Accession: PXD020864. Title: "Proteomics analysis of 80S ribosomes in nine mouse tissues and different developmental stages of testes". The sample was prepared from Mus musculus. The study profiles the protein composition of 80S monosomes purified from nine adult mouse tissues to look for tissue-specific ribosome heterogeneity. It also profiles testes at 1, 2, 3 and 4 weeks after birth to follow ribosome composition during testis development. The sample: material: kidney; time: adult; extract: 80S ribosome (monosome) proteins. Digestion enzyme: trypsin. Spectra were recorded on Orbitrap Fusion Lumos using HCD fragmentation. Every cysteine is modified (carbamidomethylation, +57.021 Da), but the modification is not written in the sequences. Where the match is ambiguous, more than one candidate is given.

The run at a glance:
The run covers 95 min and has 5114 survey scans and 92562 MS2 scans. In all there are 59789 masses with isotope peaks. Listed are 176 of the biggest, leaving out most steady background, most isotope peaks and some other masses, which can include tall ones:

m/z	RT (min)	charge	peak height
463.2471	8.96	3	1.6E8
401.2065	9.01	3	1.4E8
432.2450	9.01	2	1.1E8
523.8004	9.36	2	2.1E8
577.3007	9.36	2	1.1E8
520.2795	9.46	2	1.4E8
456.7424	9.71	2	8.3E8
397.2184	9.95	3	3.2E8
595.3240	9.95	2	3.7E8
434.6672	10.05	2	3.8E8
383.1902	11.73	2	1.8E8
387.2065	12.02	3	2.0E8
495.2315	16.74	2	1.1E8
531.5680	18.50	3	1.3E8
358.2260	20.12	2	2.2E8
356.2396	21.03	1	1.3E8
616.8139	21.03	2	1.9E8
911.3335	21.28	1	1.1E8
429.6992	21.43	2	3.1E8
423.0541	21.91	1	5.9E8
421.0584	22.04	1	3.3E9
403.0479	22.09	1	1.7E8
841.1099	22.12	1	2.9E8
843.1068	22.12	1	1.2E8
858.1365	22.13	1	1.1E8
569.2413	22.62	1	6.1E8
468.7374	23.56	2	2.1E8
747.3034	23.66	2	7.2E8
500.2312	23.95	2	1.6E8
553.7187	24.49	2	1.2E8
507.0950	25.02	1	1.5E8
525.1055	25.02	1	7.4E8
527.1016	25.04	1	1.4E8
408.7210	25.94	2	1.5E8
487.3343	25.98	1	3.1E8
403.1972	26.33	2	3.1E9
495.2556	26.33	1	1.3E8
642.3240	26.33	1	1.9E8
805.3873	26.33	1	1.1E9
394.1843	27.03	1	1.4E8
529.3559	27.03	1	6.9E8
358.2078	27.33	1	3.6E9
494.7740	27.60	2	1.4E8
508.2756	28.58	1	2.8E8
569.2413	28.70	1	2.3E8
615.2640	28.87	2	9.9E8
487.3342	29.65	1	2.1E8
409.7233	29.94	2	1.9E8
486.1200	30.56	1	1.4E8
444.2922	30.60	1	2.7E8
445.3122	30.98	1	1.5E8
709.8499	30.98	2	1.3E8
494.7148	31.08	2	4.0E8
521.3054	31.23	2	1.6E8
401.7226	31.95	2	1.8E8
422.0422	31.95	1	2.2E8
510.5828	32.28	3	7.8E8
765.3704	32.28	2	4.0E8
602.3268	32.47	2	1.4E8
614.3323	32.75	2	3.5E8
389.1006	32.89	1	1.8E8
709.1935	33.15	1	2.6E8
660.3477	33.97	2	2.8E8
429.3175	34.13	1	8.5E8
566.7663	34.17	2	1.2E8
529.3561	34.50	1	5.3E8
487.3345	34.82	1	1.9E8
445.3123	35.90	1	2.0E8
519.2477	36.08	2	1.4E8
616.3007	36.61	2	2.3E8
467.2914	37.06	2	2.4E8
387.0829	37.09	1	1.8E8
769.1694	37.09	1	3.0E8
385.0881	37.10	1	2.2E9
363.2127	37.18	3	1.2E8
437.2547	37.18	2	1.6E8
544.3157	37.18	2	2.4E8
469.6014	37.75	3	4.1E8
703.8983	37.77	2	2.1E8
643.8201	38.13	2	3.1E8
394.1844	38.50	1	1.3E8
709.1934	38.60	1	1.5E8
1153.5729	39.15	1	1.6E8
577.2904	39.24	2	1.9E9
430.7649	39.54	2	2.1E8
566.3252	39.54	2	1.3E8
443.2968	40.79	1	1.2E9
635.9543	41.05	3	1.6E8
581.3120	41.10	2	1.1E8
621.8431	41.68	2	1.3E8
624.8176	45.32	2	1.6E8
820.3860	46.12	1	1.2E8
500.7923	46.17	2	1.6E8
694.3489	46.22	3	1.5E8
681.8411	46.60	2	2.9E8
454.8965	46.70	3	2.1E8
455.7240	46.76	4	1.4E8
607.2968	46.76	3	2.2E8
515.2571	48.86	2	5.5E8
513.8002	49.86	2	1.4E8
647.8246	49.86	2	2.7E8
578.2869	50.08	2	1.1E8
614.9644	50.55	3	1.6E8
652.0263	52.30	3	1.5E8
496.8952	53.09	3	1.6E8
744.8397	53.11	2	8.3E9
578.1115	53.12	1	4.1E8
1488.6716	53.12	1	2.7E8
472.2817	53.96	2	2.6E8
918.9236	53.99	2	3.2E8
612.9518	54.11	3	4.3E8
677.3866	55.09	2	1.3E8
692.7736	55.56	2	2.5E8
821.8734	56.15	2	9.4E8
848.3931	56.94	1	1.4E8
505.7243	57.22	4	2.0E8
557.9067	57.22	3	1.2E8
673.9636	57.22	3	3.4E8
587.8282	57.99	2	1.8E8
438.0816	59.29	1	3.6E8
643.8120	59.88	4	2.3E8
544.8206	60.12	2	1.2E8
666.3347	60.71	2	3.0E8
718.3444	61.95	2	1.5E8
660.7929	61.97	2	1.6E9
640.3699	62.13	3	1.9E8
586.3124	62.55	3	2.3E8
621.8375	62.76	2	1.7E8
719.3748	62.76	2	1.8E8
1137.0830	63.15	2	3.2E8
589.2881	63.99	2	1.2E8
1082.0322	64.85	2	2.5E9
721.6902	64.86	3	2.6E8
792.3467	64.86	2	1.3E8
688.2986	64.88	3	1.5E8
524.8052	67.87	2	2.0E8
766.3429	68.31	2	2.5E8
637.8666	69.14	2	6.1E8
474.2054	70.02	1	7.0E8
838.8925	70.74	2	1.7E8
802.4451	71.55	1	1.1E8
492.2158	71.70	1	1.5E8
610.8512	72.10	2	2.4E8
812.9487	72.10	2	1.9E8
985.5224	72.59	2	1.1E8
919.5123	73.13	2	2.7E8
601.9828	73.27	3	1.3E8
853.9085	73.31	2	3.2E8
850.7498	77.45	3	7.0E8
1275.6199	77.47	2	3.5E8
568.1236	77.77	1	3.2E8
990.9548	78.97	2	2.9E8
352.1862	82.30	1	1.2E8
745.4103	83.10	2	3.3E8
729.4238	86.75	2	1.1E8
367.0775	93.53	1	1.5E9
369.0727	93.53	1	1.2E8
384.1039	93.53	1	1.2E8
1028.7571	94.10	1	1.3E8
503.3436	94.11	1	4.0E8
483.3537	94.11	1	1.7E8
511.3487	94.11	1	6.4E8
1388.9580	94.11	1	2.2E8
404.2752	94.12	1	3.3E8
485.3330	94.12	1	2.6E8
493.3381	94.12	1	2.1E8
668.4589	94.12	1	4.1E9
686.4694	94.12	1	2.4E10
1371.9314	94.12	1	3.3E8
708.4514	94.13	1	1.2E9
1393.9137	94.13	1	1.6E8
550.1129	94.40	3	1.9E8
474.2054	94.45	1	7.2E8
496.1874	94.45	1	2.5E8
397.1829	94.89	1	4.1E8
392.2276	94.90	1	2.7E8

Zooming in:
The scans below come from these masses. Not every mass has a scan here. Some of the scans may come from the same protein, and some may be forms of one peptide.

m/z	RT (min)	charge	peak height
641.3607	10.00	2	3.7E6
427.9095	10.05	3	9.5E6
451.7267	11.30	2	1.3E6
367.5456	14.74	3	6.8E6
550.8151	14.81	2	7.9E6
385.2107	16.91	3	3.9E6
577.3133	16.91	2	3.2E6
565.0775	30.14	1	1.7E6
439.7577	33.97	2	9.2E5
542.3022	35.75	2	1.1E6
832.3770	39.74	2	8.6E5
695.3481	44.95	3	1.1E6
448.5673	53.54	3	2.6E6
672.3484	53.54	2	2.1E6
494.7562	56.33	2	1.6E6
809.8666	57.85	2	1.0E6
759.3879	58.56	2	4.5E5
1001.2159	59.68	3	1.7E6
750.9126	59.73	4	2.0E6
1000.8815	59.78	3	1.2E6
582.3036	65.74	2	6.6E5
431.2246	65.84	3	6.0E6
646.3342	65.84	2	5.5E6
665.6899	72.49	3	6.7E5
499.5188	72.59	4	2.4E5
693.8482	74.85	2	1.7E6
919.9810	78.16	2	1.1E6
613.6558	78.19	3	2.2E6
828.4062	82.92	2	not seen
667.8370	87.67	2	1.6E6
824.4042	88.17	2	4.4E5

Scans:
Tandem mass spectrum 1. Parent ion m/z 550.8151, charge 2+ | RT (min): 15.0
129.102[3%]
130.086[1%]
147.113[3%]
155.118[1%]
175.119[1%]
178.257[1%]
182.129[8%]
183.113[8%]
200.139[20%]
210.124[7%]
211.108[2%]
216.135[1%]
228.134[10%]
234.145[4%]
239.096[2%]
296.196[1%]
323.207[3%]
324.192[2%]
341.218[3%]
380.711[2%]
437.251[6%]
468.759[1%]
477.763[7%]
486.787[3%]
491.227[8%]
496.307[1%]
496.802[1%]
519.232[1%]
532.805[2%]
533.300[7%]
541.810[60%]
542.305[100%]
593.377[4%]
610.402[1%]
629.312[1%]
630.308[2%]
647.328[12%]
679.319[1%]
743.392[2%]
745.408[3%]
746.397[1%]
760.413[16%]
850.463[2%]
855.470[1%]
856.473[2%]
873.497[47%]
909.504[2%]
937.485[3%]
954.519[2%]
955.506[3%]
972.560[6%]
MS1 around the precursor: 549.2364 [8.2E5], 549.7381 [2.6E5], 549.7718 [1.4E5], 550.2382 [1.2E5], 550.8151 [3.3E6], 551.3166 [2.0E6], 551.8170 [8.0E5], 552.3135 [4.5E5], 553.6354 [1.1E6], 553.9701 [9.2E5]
Putative peptide: QVLIRPCSK
Chance of being right: 99%
Next best: nothing close
From: Small ribosomal subunit protein uS8 (Rps15a, P62245)
Assigned peaks:
ion	m/z
precursor-17^2+	542.305
precursor-18^2+	541.810
y7	873.497
a2	200.139
y6	760.413
y5	647.328
b2	228.134
y4	491.227
b8^2+	477.763
b2-18	210.124
y7^2+	437.251
y8	972.560
b5-17	593.377
y2	234.145
b3	341.218
y1	147.113
y8^2+	486.787
b8-17	937.485
y1-18	129.102
b3-18	323.207
y5-17	630.308
b7-17	850.463
b3-17	324.192
y7-17	856.473
y6^2+	380.711
b8	954.519
b2-17	211.108
y6-17	743.392
b5	610.402
b8-18^2+	468.759
y1-17	130.086
y2-18	216.135
y5-18	629.312

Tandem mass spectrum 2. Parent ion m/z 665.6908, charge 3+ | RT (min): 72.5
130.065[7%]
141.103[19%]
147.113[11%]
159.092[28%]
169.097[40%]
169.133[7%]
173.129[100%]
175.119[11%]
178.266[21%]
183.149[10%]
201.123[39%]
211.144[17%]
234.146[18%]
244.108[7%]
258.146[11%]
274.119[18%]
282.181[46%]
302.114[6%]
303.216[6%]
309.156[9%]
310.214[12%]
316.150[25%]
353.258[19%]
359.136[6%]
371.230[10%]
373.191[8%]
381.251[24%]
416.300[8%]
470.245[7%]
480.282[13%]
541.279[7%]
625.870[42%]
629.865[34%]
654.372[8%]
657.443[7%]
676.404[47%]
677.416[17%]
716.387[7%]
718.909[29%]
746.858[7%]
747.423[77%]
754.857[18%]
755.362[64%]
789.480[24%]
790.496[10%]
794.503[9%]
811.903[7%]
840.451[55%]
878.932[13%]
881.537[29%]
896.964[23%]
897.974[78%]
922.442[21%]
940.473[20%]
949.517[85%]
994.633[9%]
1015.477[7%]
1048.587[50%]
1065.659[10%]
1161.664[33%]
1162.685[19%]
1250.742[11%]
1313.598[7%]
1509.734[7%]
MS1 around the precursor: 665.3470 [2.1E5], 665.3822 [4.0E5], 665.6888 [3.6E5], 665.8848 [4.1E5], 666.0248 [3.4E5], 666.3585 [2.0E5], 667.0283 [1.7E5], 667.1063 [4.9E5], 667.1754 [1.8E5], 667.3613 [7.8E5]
Putative peptide: SLDWGWGQAISHQLLKR
Chance of being right: 99%
Next best: nothing close
From: Meprin A subunit alpha (Mep1a, P28825)
Assigned peaks:
ion	m/z
a2	173.129
y15^2+	897.974
y13^2+	747.423
y14^2+	840.451
y11^2+	625.870
b2	201.123
y7	881.537
y12^2+	718.909
immonium W	159.092
b3	316.150
y1	175.119
y11	1250.742
y9	1065.659
y6	794.503
y8	994.633
y3	416.300
y5	657.443
y2	303.216
DWG internal	359.136
Probable second peptide in the scan: APLVCLPVFVSK (2+), giving y1 147.113, b2 169.097, y2 234.146, b3 282.181, b4 381.251, y4 480.282, b5 541.279, y6 676.404, y8 949.517, y9 1048.587

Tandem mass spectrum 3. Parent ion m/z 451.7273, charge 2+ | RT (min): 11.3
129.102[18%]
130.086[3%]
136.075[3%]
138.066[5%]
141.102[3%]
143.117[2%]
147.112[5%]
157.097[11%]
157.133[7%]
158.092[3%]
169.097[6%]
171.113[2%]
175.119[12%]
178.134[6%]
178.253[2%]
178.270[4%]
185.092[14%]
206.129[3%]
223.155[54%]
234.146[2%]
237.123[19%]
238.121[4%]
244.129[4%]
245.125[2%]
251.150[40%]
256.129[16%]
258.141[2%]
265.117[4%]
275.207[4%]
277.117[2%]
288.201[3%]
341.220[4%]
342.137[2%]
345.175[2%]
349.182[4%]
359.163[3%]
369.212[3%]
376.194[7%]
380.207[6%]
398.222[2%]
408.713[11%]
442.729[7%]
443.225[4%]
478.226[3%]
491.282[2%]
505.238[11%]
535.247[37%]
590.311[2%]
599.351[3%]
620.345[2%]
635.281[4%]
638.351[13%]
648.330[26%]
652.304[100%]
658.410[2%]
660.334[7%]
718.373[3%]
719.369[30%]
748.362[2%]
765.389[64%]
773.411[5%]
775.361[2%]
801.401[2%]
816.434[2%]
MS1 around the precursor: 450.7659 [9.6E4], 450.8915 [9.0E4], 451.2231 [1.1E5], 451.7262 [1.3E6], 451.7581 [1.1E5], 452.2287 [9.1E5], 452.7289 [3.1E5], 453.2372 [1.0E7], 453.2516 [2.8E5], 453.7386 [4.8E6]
Putative peptide: HLFENSR
Chance of being right: 99%
Next best: nothing close
From: Outer mitochondrial transmembrane helix translocase (Atad1, Q9D5T0)
Assigned peaks:
ion	m/z
y5	652.304
y6	765.389
a2	223.155
b2	251.150
y1	175.119
y4	505.238
y3	376.194
b3-18	380.207
y5-17	635.281
y1-17	158.092
y3-17	359.163
y2-17	245.125
y6-17	748.362
b3	398.222
FE internal	277.117

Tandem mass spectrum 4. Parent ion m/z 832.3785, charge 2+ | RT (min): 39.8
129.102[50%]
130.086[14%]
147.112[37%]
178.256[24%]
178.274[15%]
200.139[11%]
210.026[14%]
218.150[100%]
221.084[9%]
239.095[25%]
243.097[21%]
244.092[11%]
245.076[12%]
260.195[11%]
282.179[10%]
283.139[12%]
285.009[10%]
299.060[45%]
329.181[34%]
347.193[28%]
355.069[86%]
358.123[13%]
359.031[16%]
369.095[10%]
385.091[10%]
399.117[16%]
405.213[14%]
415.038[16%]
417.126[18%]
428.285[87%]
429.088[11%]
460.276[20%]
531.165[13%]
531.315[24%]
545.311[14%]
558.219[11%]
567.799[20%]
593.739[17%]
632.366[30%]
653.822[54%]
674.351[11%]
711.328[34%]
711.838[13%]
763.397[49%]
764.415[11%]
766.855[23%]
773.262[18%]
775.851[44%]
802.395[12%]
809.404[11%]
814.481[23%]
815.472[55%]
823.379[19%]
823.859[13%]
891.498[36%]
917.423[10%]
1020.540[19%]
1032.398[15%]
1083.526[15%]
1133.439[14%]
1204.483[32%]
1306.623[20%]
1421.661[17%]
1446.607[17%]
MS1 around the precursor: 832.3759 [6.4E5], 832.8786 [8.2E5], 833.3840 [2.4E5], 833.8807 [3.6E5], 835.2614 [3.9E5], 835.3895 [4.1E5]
Putative peptide: (+43.01)-AENGDNEKMTALEAK
Chance of being right: 85%
Next best: nothing close
From: Lupus La protein homolog (Ssb, P32067)
Assigned peaks:
ion	m/z
y2	218.150
y12^2+	653.822
y1-18	129.102
y7	763.397
y1	147.112
y8	891.498
y3-18	329.181
b11	1204.483
y6	632.366
y3	347.193
y5	531.315
y14-17^2+	766.855
y10^2+	567.799
y12	1306.623
y4	460.276
precursor-18^2+	823.379
y9	1020.540
b7	773.262
b13	1446.607
b11-18^2+	593.739
b9	1032.398
y1-17	130.086
b10	1133.439
precursor-17^2+	823.859
b10-18^2+	558.219
b2	244.092
y2-18	200.139

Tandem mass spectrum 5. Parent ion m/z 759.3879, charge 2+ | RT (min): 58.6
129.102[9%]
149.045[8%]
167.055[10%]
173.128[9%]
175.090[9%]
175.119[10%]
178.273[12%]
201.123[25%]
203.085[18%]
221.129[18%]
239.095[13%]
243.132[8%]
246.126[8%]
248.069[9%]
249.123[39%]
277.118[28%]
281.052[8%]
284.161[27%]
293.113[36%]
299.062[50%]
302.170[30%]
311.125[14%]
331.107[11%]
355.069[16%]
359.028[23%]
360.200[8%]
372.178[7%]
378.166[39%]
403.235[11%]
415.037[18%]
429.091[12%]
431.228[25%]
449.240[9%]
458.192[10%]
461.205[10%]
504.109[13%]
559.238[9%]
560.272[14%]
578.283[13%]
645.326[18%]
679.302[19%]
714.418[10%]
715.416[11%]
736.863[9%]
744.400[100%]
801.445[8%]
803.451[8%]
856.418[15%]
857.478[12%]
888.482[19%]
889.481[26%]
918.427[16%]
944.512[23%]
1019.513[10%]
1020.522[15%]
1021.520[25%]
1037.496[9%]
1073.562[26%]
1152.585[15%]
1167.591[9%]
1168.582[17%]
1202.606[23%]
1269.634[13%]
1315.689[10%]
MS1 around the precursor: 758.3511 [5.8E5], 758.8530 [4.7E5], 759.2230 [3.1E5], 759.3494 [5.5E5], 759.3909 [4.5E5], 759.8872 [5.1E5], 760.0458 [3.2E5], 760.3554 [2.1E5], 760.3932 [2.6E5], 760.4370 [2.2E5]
Putative peptide: AMLEESLPSSLGQR
Chance of being right: 90%
Next best: nothing close
From: Meprin A subunit alpha (Mep1a, P28825)
Assigned peaks:
ion	m/z
y7	744.400
y10	1073.562
y9	944.512
y11	1202.606
b2	203.085
y8	857.478
y1	175.119
y12	1315.689
a2	175.090
y3	360.200
LEE internal	372.178
Probable second peptide in the scan: CSTFMSSPVTELR (2+), giving b2 248.069, y6 714.418, y7 801.445, y8 888.482, y9 1019.513

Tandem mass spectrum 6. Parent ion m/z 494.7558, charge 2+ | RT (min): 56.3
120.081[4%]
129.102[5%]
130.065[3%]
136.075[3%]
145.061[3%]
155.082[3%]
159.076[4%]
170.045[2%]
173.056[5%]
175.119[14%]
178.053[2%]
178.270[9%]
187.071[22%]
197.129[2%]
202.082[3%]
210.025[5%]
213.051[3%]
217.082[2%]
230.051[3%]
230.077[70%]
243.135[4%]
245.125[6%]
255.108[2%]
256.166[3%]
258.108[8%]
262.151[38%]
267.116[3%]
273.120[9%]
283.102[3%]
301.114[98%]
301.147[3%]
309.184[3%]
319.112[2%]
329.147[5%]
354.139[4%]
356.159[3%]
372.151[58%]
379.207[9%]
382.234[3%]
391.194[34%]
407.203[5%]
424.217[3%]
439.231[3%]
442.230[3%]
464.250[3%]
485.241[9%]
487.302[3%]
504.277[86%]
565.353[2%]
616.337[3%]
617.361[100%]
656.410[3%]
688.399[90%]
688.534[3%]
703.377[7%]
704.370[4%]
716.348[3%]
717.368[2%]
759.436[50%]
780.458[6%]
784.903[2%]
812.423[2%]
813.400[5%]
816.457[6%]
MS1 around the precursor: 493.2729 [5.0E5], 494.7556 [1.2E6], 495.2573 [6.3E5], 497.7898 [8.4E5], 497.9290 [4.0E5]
Putative peptide: (+43.01)-GEAALLESR
Chance of being right: 85%
Next best: nothing close
From: Meprin A subunit alpha (Mep1a, P28825)
Assigned peaks:
ion	m/z
y5	617.361
b3	301.114
y6	688.399
y4	504.277
b2	230.077
b4	372.151
y7	759.436
y2	262.151
y3	391.194
y1	175.119
a3	273.120
b5	485.241
y2-17	245.125
b4-18	354.139
LE internal	243.135
b3-18	283.102
AAL internal	256.166
a2	202.082
y5^2+	309.184
ES internal	217.082

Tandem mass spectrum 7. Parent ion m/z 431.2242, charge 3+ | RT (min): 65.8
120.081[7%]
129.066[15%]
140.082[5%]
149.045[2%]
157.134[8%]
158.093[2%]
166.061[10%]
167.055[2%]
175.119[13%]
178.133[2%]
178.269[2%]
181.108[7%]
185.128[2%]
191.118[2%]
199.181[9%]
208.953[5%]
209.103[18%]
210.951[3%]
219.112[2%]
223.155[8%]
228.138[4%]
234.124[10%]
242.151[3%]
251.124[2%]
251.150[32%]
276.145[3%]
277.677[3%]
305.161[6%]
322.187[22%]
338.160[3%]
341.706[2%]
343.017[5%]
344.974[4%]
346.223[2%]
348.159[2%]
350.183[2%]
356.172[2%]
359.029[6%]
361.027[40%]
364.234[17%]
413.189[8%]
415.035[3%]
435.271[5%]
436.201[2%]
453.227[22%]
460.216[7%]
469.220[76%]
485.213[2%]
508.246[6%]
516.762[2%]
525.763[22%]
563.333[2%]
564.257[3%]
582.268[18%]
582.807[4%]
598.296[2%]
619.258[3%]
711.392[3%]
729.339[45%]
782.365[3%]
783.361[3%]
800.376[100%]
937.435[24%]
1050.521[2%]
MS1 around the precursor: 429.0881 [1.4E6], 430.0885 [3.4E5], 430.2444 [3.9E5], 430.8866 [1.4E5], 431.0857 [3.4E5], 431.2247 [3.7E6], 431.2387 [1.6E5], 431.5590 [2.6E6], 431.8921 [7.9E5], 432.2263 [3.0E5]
Putative peptide: GAILHAFEMFR
Chance of being right: 99%
Next best: nothing close
From: Meprin A subunit alpha (Mep1a, P28825)
Assigned peaks:
ion	m/z
y6	800.376
y7^2+	469.220
y5	729.339
LH internal	251.150
y7	937.435
y3	453.227
y8^2+	525.763
y2	322.187
HA internal	209.103
y4	582.268
ILH internal	364.234
b2	129.066
y1	175.119
AI-28 internal	157.134
LH-28 internal	223.155
HA-28 internal	181.108
immonium F	120.081
y7-18^2+	460.216
y2-17	305.161
AILH internal	435.271
y4-18	564.257
b3	242.151
y6-18	782.365
y1-17	158.093
y8-18^2+	516.762
HAFE internal	485.213
y3-17	436.201
AFE internal	348.159
AI internal	185.128
y8	1050.521
y5-18^2+	356.172
AF-28 internal	191.118
b6	563.333
AF internal	219.112

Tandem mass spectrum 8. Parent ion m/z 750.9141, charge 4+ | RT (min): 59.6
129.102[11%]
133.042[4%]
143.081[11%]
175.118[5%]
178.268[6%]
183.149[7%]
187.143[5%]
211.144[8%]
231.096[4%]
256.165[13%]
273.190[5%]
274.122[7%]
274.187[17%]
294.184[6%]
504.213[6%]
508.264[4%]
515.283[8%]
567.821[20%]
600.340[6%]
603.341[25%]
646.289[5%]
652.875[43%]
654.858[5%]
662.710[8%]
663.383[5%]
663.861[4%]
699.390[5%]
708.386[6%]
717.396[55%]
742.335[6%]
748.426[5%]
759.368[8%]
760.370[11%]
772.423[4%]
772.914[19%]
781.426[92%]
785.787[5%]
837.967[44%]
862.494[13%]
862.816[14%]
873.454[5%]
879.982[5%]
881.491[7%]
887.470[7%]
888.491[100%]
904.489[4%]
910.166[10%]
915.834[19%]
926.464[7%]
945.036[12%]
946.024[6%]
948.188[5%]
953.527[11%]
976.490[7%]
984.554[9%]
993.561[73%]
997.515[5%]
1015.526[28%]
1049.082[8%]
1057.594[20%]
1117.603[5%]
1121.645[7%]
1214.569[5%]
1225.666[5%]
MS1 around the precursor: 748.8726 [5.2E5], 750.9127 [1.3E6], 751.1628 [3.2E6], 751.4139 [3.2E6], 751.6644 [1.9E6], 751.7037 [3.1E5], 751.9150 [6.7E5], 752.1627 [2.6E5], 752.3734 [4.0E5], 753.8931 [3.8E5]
Putative peptide: AALCTELKQPLTIQEVAPRPVGPQEVR
Chance of being right: 99%
Next best: nothing close
From: Quinone oxidoreductase-like protein 2 (Cryzl2, Q3UNZ8)
Assigned peaks:
ion	m/z
y16^2+	888.491
y14^2+	781.426
y18^2+	993.561
y13^2+	717.396
y15^2+	837.967
y12^2+	652.875
b9	1015.526
y11^2+	603.341
y10^2+	567.821
y19^2+	1057.594
y24^3+	915.834
y14-17^2+	772.914
y2	274.187
b3	256.165
y23^3+	862.494
y17^2+	945.036
y25^3+	953.527
b2	143.081
y18-18^2+	984.554
b7	759.368
PL internal	211.144
y19-17^2+	1049.082
y18^3+	662.710
PL-28 internal	183.149
LC internal	274.122
y8	881.491
y20^2+	1121.645
b8	887.470
LCTE internal	504.213
y13-18^2+	708.386
b6	646.289
b11	1225.666
b9-18	997.515
y1	175.118
b12-18^2+	654.858
y21^3+	785.787
y16-17^2+	879.982
y10-17	1117.603
TE internal	231.096
b12^2+	663.861
immonium C(cam)	133.042
y14-18^2+	772.423
b9^2+	508.264

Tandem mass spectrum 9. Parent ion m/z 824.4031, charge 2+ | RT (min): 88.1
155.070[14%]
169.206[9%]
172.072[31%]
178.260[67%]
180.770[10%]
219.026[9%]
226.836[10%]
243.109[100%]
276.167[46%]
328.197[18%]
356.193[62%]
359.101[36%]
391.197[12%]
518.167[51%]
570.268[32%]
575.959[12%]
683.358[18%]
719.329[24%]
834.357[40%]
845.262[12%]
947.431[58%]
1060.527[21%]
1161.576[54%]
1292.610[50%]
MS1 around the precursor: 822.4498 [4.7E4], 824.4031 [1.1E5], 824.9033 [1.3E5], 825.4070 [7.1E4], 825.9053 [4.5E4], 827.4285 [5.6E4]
Putative peptide: (+43.01)-QAIMTILDQEADTR
Chance of being right: 90%
Next best: nothing close
From: Meprin A subunit alpha (Mep1a, P28825)
Assigned peaks:
ion	m/z
b2	243.109
b3	356.193
y10	1161.576
y11	1292.610
y2	276.167
y7	834.357
b5-18	570.268
b1	172.072
y6	719.329
y9	1060.527
b6-18	683.358
a3	328.197
y3	391.197

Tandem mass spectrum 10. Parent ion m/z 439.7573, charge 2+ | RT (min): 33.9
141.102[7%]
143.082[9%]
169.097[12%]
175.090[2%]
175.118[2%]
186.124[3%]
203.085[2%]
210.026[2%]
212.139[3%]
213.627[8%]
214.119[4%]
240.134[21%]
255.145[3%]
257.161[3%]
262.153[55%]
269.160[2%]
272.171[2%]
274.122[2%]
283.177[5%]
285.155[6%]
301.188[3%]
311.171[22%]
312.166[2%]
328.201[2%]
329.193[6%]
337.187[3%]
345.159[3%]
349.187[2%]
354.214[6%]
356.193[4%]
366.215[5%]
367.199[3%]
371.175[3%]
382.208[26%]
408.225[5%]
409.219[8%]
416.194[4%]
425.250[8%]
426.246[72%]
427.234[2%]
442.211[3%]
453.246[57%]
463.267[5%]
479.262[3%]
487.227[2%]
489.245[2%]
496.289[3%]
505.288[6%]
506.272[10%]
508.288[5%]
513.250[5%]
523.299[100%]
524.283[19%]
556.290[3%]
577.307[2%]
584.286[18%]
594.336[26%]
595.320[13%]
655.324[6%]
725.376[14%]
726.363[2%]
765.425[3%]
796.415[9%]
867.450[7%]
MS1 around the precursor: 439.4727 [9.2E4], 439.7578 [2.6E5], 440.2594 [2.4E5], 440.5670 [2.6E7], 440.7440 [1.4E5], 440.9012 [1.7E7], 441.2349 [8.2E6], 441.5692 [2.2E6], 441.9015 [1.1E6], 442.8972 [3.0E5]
Putative peptide: LKEVFSR
Chance of being right: 90%
Next best: nothing close
From: U11/U12 small nuclear ribonucleoprotein 35 kDa protein (Snrnp35, Q9D384)
Assigned peaks:
ion	m/z
y2	262.153
y3	409.219
y4	508.288
y6	765.425
y1	175.118

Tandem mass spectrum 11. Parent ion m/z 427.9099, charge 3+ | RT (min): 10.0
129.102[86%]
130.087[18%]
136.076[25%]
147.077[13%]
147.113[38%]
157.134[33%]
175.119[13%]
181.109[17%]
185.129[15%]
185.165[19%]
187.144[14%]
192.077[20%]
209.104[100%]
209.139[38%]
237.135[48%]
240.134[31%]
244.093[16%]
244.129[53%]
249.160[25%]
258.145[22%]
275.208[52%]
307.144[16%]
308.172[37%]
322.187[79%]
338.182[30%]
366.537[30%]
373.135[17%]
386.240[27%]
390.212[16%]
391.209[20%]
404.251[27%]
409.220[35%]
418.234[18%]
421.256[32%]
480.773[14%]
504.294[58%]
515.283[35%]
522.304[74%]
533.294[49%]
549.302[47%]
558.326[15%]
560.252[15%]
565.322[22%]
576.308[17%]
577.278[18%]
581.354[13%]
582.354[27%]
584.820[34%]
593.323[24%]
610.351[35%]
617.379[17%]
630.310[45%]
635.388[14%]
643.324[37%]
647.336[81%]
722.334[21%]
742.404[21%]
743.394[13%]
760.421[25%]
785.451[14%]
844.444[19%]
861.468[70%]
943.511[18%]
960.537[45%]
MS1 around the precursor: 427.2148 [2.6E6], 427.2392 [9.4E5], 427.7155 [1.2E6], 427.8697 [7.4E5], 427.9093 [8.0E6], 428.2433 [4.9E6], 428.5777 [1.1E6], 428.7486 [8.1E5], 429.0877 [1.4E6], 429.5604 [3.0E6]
Putative peptide: IAHVTLNEEKK
Chance of being right: 99%
Next best: nothing close
From: Meprin A subunit alpha (Mep1a, P28825)
Assigned peaks:
ion	m/z
AH internal	209.104
y1-18	129.102
y5	647.336
b3	322.187
b5	522.304
y7	861.468
b5-18	504.294
y2	275.208
y4	533.294
HV internal	237.135
y9^2+	549.302
y8	960.537
y5-17	630.310
y1	147.113
HV-28 internal	209.139
AHV internal	308.172
y4-18	515.283
AHVT internal	409.220
y10^2+	584.820
a2	157.134
b4	421.256
y9^3+	366.537
HVT internal	338.182
y3	404.251
y3-18	386.240
y6	760.421
y4-18^2+	258.145
y6-18	742.404
y7-17	844.444
y1-17	130.087
y8-17	943.511
y10-17^2+	576.308
b6-18	617.379
NEE internal	373.135
AH-28 internal	181.109
NE internal	244.093
b2	185.129
y8^2+	480.773
b6	635.388
y6-17	743.394

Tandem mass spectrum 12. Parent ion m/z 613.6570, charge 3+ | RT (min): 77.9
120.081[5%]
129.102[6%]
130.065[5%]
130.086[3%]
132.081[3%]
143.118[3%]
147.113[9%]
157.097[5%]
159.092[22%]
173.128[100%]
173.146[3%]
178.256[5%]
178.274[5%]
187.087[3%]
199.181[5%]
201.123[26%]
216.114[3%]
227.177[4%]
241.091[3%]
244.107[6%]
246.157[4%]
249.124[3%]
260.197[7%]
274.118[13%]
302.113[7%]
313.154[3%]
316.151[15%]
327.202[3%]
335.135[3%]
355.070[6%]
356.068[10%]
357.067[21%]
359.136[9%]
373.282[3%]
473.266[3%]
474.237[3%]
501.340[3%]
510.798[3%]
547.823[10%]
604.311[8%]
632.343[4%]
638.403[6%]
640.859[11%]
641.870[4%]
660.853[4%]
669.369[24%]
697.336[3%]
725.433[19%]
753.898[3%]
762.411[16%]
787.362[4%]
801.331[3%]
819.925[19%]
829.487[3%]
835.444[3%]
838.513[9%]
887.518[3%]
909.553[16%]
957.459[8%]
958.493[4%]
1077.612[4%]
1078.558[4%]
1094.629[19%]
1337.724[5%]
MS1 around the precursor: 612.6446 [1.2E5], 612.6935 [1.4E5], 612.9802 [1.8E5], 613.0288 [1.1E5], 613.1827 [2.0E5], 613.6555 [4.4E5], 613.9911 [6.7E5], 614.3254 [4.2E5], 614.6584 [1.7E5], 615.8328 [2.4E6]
Relative to scan 2, the neutral mass is about 156.10 Da lighter. Shared peaks include scan 2's b2 and b3. Moved by the same mass: that scan's y2 to 147.113 (y1 here), y3 to 260.197 (y2 here), y5 to 501.340 (y4 here), y6 to 638.403 (y5 here), y7 to 725.433 (y6 here).
Putative peptide: SLDWGWGQAISHQLLK
Chance of being right: 99%
Next best: nothing close
From: Meprin A subunit alpha (Mep1a, P28825)
Assigned peaks:
ion	m/z
a2	173.128
b2	201.123
y12^2+	669.369
immonium W	159.092
y14^2+	819.925
y6	725.433
y10	1094.629
y8	909.553
y13^2+	762.411
b3	316.151
DW-28 internal	274.118
y11^2+	640.859
y10^2+	547.823
DWG internal	359.136
y7	838.513
y1	147.113
DW internal	302.113
y2	260.197
WG internal	244.107
y1-18	129.102
y5	638.403
y12	1337.724
LL-28 internal	199.181
y10-17	1077.612
y11-17^2+	632.343
LL internal	227.177
y12-17^2+	660.853
y13-17^2+	753.898
y9-17^2+	510.798
y1-17	130.086
WG-28 internal	216.114
y4	501.340
y3	373.282

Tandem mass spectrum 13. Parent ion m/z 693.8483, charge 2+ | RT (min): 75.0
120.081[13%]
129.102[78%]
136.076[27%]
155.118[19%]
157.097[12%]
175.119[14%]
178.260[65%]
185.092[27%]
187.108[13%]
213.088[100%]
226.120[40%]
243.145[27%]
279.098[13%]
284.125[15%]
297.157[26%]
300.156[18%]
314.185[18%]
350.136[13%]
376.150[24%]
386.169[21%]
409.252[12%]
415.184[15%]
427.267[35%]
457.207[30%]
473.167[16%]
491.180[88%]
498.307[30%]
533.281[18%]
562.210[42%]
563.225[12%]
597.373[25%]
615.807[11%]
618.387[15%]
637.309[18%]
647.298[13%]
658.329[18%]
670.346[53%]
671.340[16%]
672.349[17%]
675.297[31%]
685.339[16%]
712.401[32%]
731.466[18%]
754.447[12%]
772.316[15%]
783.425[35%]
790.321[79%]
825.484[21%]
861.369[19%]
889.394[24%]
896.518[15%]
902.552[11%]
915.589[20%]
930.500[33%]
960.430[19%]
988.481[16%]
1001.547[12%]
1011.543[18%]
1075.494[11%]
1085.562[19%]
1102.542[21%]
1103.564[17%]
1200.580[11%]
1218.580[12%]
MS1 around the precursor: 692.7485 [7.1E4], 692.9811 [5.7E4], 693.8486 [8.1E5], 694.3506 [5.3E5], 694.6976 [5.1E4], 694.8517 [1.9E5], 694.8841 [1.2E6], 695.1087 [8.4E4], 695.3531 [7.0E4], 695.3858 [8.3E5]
Putative peptide: (+43.01)-INDAFLHVMQR
Chance of being right: 90%
Next best: nothing close
From: Quinone oxidoreductase-like protein 2 (Cryzl2, Q3UNZ8)
Assigned peaks:
ion	m/z
a1	129.102
y5	670.346
y6	783.425
y7	930.500
b4	457.207
a2	243.145
b3	386.169
y4	533.281
precursor-17^2+	685.339
y1	175.119
immonium F	120.081
y8	1001.547
b1	157.097
y10^2+	615.807

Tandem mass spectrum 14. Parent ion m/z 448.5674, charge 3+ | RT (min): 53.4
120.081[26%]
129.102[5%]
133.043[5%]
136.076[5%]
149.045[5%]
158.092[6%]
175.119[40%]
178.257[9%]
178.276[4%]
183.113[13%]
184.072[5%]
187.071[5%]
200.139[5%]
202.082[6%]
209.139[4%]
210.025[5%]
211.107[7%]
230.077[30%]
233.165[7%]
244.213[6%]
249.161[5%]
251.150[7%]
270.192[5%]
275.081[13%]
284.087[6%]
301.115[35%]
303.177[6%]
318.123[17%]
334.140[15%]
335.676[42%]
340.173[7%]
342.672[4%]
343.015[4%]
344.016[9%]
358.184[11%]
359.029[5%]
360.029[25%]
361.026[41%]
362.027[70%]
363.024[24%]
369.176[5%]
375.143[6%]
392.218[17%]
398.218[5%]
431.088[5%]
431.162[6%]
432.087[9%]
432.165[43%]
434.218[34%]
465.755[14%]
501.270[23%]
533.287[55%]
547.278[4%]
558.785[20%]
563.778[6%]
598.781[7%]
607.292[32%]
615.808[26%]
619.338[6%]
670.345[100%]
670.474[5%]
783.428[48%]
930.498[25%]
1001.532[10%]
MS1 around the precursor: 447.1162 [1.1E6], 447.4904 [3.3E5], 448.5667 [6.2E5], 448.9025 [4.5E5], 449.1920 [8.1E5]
Compared with scan 13, the neutral mass is about 43.00 Da lighter. The peaks in common include that scan's y1, y4, y5, y6, y7, y8 and y10^2+.
Putative peptide: INDAFLHVMQR
Chance of being right: 99%
Next best: nothing close
From: Quinone oxidoreductase-like protein 2 (Cryzl2, Q3UNZ8)
Assigned peaks:
ion	m/z
y5	670.345
y4	533.287
y6	783.428
y5^2+	335.676
y1	175.119
NDA internal	301.115
y3	434.218
y10-17^2+	607.292
ND internal	230.077
immonium F	120.081
y10^2+	615.808
y7	930.498
y8^2+	501.270
y9^2+	558.785
y6^2+	392.218
DAF internal	334.140
y7^2+	465.755
y8	1001.532
b2-17	211.107
LH internal	251.150
y2	303.177
ND-28 internal	202.082
y1-17	158.092
DA internal	187.071
FLH internal	398.218
a2	200.139

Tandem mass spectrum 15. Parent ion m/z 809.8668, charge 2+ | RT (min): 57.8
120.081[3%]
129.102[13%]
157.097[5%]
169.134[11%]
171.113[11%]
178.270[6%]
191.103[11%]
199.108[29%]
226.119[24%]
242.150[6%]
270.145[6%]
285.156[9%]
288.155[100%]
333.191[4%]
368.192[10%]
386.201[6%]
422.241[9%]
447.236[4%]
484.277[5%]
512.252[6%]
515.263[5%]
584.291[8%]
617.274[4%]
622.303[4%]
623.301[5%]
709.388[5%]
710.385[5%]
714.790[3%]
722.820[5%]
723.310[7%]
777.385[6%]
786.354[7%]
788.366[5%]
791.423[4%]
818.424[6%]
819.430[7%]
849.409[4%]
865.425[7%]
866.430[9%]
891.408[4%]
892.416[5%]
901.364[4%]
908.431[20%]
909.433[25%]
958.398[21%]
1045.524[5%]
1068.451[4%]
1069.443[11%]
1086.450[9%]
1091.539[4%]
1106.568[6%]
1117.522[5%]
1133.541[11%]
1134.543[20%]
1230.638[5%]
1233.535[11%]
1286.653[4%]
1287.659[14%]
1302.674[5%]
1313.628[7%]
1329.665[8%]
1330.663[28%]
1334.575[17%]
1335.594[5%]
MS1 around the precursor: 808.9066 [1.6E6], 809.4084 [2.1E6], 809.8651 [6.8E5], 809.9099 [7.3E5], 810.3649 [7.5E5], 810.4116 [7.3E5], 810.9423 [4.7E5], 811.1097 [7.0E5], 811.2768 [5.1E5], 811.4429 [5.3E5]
Putative peptide: (+43.01)-IQTFQGDSDHNWK
Chance of being right: 90%
Next best: nothing close
From: Meprin A subunit alpha (Mep1a, P28825)
Assigned peaks:
ion	m/z
y8	958.398
y11	1334.575
a1	129.102
y10	1233.535
y9-17	1069.443
b3-18	368.192
b2	285.156
y9	1086.450
y4	584.291
y12-17^2+	723.310
y6	786.354
b3	386.201
b4-18	515.263
b1	157.097
y12-18^2+	722.820
y7	901.364
y2	333.191
y3	447.236
y10^2+	617.274
y9-18	1068.451
immonium F	120.081

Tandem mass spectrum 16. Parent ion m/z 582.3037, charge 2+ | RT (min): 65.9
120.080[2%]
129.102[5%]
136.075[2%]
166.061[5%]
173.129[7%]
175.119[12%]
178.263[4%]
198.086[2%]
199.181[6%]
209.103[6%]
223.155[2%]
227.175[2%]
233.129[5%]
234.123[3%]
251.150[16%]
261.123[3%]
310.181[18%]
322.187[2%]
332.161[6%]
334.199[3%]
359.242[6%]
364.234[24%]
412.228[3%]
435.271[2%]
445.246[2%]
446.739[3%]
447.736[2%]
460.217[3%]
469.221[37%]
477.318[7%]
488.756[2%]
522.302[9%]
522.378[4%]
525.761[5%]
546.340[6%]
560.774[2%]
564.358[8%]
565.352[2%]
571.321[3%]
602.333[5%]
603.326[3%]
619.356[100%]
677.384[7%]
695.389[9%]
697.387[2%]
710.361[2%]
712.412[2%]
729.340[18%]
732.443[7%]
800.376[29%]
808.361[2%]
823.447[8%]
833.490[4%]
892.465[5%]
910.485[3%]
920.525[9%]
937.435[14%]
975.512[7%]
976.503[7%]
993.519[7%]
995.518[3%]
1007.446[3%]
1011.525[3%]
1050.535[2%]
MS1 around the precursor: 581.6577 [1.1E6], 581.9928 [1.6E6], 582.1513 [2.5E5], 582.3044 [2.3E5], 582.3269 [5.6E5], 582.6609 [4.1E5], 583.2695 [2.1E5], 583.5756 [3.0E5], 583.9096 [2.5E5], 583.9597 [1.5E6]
Relative to scan 7, the neutral mass is about 128.06 Da lighter. Shared peaks include scan 7's y1, y2, y5, y6, y7, y7^2+ and y8^2+. Moved by the same mass: that scan's b6 to 435.271 (b4 here).
Putative peptide: ILHAFEMFR
Chance of being right: 99%
Next best: nothing close
From: Meprin A subunit alpha (Mep1a, P28825)
Assigned peaks:
ion	m/z
y7^2+	469.221
y6	800.376
b3	364.234
y5	729.340
y7	937.435
y1	175.119
a2	199.181
y8^2+	525.761
y7-18^2+	460.217
b4	435.271
y2	322.187
immonium F	120.080
b2	227.175

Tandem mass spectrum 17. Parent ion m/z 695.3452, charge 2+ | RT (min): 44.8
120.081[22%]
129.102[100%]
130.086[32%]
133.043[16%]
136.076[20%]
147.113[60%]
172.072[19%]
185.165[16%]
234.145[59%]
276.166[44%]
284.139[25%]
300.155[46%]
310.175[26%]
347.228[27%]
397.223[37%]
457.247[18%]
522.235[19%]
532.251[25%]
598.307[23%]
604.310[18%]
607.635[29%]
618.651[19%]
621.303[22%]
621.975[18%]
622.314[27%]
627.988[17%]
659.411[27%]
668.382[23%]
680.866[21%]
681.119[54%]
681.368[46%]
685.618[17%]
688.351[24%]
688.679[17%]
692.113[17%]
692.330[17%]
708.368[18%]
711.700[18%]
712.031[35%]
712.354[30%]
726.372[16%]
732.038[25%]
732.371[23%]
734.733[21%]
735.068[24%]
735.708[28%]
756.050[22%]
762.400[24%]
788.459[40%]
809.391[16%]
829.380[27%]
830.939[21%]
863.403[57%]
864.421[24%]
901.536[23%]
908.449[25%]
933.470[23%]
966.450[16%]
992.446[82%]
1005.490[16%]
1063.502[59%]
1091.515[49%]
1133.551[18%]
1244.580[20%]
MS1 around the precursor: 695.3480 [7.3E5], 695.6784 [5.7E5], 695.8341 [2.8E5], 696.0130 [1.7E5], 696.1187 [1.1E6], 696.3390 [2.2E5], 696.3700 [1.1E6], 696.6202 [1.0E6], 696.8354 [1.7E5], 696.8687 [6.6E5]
Putative peptide: KQQCLQFFYK
Chance of being right: 90%
Next best: nothing close
From: Meprin A subunit alpha (Mep1a, P28825)
Assigned peaks:
ion	m/z
y1-18	129.102
y1	147.113
b8-17	1063.502
y1-17	130.086
y2	310.175
b8-17^2+	532.251
b7	933.470
y5	732.371
immonium F	120.081
y9-17	1244.580
immonium Y	136.076
y4	604.310
y8	1133.551
y3	457.247
y7	1005.490
immonium C(cam)	133.043
Probable second peptide in the scan: ADIVENQVMDTR (2+), giving y2 276.166, b3 300.155, y4 522.235, y5 621.303, y7 863.403, y8 992.446, y9 1091.515

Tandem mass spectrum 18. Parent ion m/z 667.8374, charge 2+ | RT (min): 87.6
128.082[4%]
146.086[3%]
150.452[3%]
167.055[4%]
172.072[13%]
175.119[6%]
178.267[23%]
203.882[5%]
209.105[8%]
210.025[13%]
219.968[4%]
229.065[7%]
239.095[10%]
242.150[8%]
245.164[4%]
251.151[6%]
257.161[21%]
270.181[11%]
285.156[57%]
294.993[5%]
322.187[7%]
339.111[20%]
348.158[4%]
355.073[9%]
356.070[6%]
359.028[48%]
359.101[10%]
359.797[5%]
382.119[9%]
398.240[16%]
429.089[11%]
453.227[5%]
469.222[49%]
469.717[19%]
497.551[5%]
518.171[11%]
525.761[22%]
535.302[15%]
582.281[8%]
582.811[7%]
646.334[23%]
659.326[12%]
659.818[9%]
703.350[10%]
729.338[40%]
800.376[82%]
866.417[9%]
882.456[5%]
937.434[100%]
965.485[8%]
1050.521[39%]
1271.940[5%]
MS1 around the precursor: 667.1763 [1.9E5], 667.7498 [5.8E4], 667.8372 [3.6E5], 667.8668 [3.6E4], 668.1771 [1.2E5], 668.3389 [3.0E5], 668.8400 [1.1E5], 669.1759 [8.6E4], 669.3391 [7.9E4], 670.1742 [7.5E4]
Against scan 7, the neutral mass is about 43.01 Da heavier. The peaks in common include scan 7's y2, y3, y5, y6, y7, y7^2+, y8 and y8^2+. Moved by the same mass: scan 7's b2 to 172.072, b3 to 285.156.
Putative peptide: (+43.01)-GAILHAFEMFR
Chance of being right: 90%
Next best: nothing close
From: Meprin A subunit alpha (Mep1a, P28825)
Assigned peaks:
ion	m/z
y7	937.434
y6	800.376
b3	285.156
y7^2+	469.222
y5	729.338
y8	1050.521
y8^2+	525.761
a3	257.161
b4	398.240
b5	535.302
b2	172.072
precursor-17^2+	659.326
HA internal	209.105
y2	322.187
y1	175.119
LH internal	251.151
y3	453.227
AFE internal	348.158

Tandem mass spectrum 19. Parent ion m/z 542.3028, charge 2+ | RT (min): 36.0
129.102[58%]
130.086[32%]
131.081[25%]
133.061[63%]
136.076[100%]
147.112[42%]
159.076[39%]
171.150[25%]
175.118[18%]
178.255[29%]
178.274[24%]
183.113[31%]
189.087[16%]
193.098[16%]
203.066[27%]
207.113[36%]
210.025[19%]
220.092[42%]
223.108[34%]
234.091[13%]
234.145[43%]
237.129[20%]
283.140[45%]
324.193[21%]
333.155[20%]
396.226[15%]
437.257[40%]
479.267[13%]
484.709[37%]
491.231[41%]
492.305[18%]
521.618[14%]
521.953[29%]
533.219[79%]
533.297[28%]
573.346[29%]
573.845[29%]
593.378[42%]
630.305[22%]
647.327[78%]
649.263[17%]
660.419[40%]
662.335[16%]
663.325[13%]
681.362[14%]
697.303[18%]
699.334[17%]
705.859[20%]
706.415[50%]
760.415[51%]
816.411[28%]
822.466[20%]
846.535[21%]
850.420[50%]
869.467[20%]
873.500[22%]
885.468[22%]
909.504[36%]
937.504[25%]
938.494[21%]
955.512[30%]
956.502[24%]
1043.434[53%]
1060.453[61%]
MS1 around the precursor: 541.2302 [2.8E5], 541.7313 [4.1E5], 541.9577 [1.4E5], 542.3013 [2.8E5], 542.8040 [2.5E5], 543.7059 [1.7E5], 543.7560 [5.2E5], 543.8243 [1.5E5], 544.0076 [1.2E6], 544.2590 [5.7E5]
Relative to scan 1, this peptide measures about 17.02 Da lighter. Recurring here: scan 1's y1, y2, y4, y5, y6, y7 and y7^2+. Moved by the same mass: scan 1's b3 to 324.193, b5 to 593.378, b8 to 937.504.
Putative peptide: (-17.03)-QVLIRPCSK
Chance of being right: 99%
Next best: nothing close
From: Small ribosomal subunit protein uS8 (Rps15a, P62245)
Assigned peaks:
ion	m/z
y5	647.327
y1-18	129.102
y6	760.415
y2	234.145
b5	593.378
y1	147.112
y4	491.231
y7^2+	437.257
a8	909.504
y1-17	130.086
a2	183.113
precursor-18^2+	533.297
b8	937.504
y7	873.500
y5-17	630.305
b3	324.193
b2-18	193.098

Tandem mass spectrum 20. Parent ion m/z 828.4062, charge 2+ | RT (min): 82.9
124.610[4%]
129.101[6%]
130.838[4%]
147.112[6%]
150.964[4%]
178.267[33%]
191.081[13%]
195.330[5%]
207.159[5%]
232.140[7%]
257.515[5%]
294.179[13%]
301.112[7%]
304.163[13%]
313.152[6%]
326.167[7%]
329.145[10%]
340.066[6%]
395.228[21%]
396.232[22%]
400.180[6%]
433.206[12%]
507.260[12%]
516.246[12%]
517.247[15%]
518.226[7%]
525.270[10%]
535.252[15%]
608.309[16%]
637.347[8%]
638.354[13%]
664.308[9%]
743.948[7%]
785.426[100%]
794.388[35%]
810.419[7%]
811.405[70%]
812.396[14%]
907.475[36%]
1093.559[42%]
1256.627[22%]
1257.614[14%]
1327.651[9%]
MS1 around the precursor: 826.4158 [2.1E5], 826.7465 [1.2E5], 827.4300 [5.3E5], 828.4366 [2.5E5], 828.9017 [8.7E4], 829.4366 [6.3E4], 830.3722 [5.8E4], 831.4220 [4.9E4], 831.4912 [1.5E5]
Putative peptide: VDNAYWLWTFQGR
Chance of being right: 90%
Next best: nothing close
From: Eukaryotic translation initiation factor 3 subunit B (Eif3b, Q8JZQ9)
Assigned peaks:
ion	m/z
y8	1093.559
y7	907.475
y6	794.388
y9	1256.627
y5	608.309
y4	507.260
b3	329.145
y10	1327.651
y2	232.140
DNA internal	301.112
b4	400.180

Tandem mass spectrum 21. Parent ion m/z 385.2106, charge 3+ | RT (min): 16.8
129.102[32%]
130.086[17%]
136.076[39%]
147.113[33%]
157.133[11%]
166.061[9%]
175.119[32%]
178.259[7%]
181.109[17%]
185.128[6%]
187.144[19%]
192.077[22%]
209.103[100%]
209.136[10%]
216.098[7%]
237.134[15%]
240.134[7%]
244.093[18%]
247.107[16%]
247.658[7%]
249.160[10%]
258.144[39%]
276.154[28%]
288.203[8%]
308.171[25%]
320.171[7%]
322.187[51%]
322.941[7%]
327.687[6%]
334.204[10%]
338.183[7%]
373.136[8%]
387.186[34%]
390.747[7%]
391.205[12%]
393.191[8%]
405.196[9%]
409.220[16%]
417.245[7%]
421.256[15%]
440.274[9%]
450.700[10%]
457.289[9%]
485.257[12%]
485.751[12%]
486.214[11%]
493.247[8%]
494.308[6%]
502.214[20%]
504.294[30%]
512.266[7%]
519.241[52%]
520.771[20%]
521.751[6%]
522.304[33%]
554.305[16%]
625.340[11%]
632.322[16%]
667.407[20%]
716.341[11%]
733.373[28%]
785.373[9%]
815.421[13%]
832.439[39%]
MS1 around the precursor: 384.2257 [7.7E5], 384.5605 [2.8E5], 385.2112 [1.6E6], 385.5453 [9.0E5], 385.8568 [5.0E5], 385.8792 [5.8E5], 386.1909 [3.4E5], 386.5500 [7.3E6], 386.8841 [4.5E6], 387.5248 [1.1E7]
Relative to scan 11, the neutral mass is about 128.10 Da lighter. The peaks in common include that scan's b2, b3, b4, b5 and y1. Shifted by that mass: that scan's y3 to 276.154 (y2 here), y4 to 405.196 (y3 here), y5 to 519.241 (y4 here), y6 to 632.322 (y5 here), y7 to 733.373 (y6 here).
Putative peptide: IAHVTLNEEK
Chance of being right: 99%
Next best: nothing close
From: Meprin A subunit alpha (Mep1a, P28825)
Assigned peaks:
ion	m/z
AH internal	209.103
y4	519.241
b3	322.187
y2-18	258.144
y7	832.439
y3-18	387.186
y1	147.113
b5	522.304
y1-18	129.102
b5-18	504.294
y2	276.154
y6	733.373
AHV internal	308.171
y4-17	502.214
y9^2+	520.771
NE internal	244.093
y1-17	130.086
AH-28 internal	181.109
y5	632.322
AHVT internal	409.220
HV internal	237.134
b4	421.256
y7-17	815.421
y8^2+	485.257
y6-17	716.341
a2	157.133
y3	405.196
NEE internal	373.136
HVT-18 internal	320.171
NE-28 internal	216.098
HVT internal	338.183
a5	494.308
b2	185.128
Probable second peptide in the scan: LAADCAHELR (3+), giving y1 175.119, y2 288.203, y3 417.245, y4 554.305, y5 625.340, y6 785.373

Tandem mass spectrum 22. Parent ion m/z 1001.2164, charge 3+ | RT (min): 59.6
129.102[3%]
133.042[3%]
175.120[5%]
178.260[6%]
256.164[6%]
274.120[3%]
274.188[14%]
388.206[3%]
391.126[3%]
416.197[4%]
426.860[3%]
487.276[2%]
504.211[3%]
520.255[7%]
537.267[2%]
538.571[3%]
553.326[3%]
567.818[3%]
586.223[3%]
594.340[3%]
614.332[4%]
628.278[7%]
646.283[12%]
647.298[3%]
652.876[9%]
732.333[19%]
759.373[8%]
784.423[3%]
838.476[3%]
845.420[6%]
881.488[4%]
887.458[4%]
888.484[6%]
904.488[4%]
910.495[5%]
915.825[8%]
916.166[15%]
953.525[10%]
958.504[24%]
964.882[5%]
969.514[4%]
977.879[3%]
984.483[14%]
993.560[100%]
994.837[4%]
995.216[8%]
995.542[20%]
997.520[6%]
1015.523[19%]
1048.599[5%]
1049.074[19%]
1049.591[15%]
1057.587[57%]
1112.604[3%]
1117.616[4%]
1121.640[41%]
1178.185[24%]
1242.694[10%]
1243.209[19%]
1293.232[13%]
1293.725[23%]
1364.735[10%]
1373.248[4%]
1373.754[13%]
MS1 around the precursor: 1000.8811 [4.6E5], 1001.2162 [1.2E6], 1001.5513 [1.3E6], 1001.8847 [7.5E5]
Putative peptide: AALCTELKQPLTIQEVAPRPVGPQEVR picked at isotope +1
Chance of being right: 99%
Next best: nothing close
From: Quinone oxidoreductase-like protein 2 (Cryzl2, Q3UNZ8)
Assigned peaks:
ion	m/z
y18^2+	993.560
y19^2+	1057.587
y20^2+	1121.640
y21^2+	1178.185
y23^2+ iso1	1293.725
precursor-17^3+ iso1	995.542
b9	1015.523
y19-17^2+	1049.074
y24^3+ iso1	916.166
y2	274.188
y23^2+	1293.232
y24^2+ iso1	1373.754
b6	646.283
y22^2+	1242.694
y25^3+	953.525
y24-17^2+	1364.735
y12^2+	652.876
precursor-17^3+	995.216
b7	759.373
y24^3+	915.825
b6-18	628.278
b3	256.164
b9-18	997.520
y16^2+	888.484
y19-18^2+	1048.599
y1	175.120
y10-17	1117.616
b8	887.458
y8	881.488
b4	416.197
y24^2+	1373.248
LCTE internal	504.211
LC internal	274.120
y7	784.423
y10^2+	567.818
immonium C(cam)	133.042
CTE internal	391.126
y11-18^2+	594.340

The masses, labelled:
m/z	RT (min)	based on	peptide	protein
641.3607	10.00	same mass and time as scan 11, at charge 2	IAHVTLNEEKK	Mep1a
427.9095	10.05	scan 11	IAHVTLNEEKK	Mep1a
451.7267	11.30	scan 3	HLFENSR	Atad1
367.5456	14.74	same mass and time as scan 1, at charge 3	QVLIRPCSK	Rps15a
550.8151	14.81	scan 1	QVLIRPCSK	Rps15a
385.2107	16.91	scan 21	IAHVTLNEEK	Mep1a
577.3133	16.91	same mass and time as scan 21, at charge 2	IAHVTLNEEK	Mep1a
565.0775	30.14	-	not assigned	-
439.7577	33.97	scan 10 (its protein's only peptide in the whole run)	LKEVFSR	Snrnp35 (rests on one peptide)
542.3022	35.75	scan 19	(-17.03)-QVLIRPCSK	Rps15a
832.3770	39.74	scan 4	(+43.01)-AENGDNEKMTALEAK	Ssb
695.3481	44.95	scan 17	KQQCLQFFYK	Mep1a
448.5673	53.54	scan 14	INDAFLHVMQR	Cryzl2
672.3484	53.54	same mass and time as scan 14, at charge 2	INDAFLHVMQR	Cryzl2
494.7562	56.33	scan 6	(+43.01)-GEAALLESR	Mep1a
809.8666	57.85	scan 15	(+43.01)-IQTFQGDSDHNWK	Mep1a
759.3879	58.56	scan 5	AMLEESLPSSLGQR	Mep1a
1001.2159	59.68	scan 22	AALCTELKQPLTIQEVAPRPVGPQEVR picked at isotope +1	Cryzl2
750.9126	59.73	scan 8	AALCTELKQPLTIQEVAPRPVGPQEVR	Cryzl2
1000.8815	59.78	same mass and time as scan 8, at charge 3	AALCTELKQPLTIQEVAPRPVGPQEVR	Cryzl2
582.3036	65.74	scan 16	ILHAFEMFR	Mep1a
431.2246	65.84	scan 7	GAILHAFEMFR	Mep1a
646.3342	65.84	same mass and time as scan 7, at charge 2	GAILHAFEMFR	Mep1a
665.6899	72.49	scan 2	SLDWGWGQAISHQLLKR	Mep1a
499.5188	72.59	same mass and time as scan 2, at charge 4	SLDWGWGQAISHQLLKR	Mep1a
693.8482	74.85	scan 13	(+43.01)-INDAFLHVMQR	Cryzl2
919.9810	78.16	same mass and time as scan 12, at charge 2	SLDWGWGQAISHQLLK	Mep1a
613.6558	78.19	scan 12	SLDWGWGQAISHQLLK	Mep1a
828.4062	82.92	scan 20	VDNAYWLWTFQGR	Eif3b
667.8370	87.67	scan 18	(+43.01)-GAILHAFEMFR	Mep1a
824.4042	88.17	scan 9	(+43.01)-QAIMTILDQEADTR	Mep1a

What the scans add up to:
- Scans 2, 5, 6, 7, 9, 11, 12, 15, 16, 17, 18 and 21: 11 peptides of Meprin A subunit alpha (Mep1a, P28825). These scans cover residues 92-102, 324-332, 339-348, 376-399, 506-519, 563-579 and 634-647 of its 747 residues.
- Scans 8, 13, 14 and 22: 2 peptides of Quinone oxidoreductase-like protein 2 (Cryzl2, Q3UNZ8). These scans cover residues 29-55 and 329-339 of its 350 residues.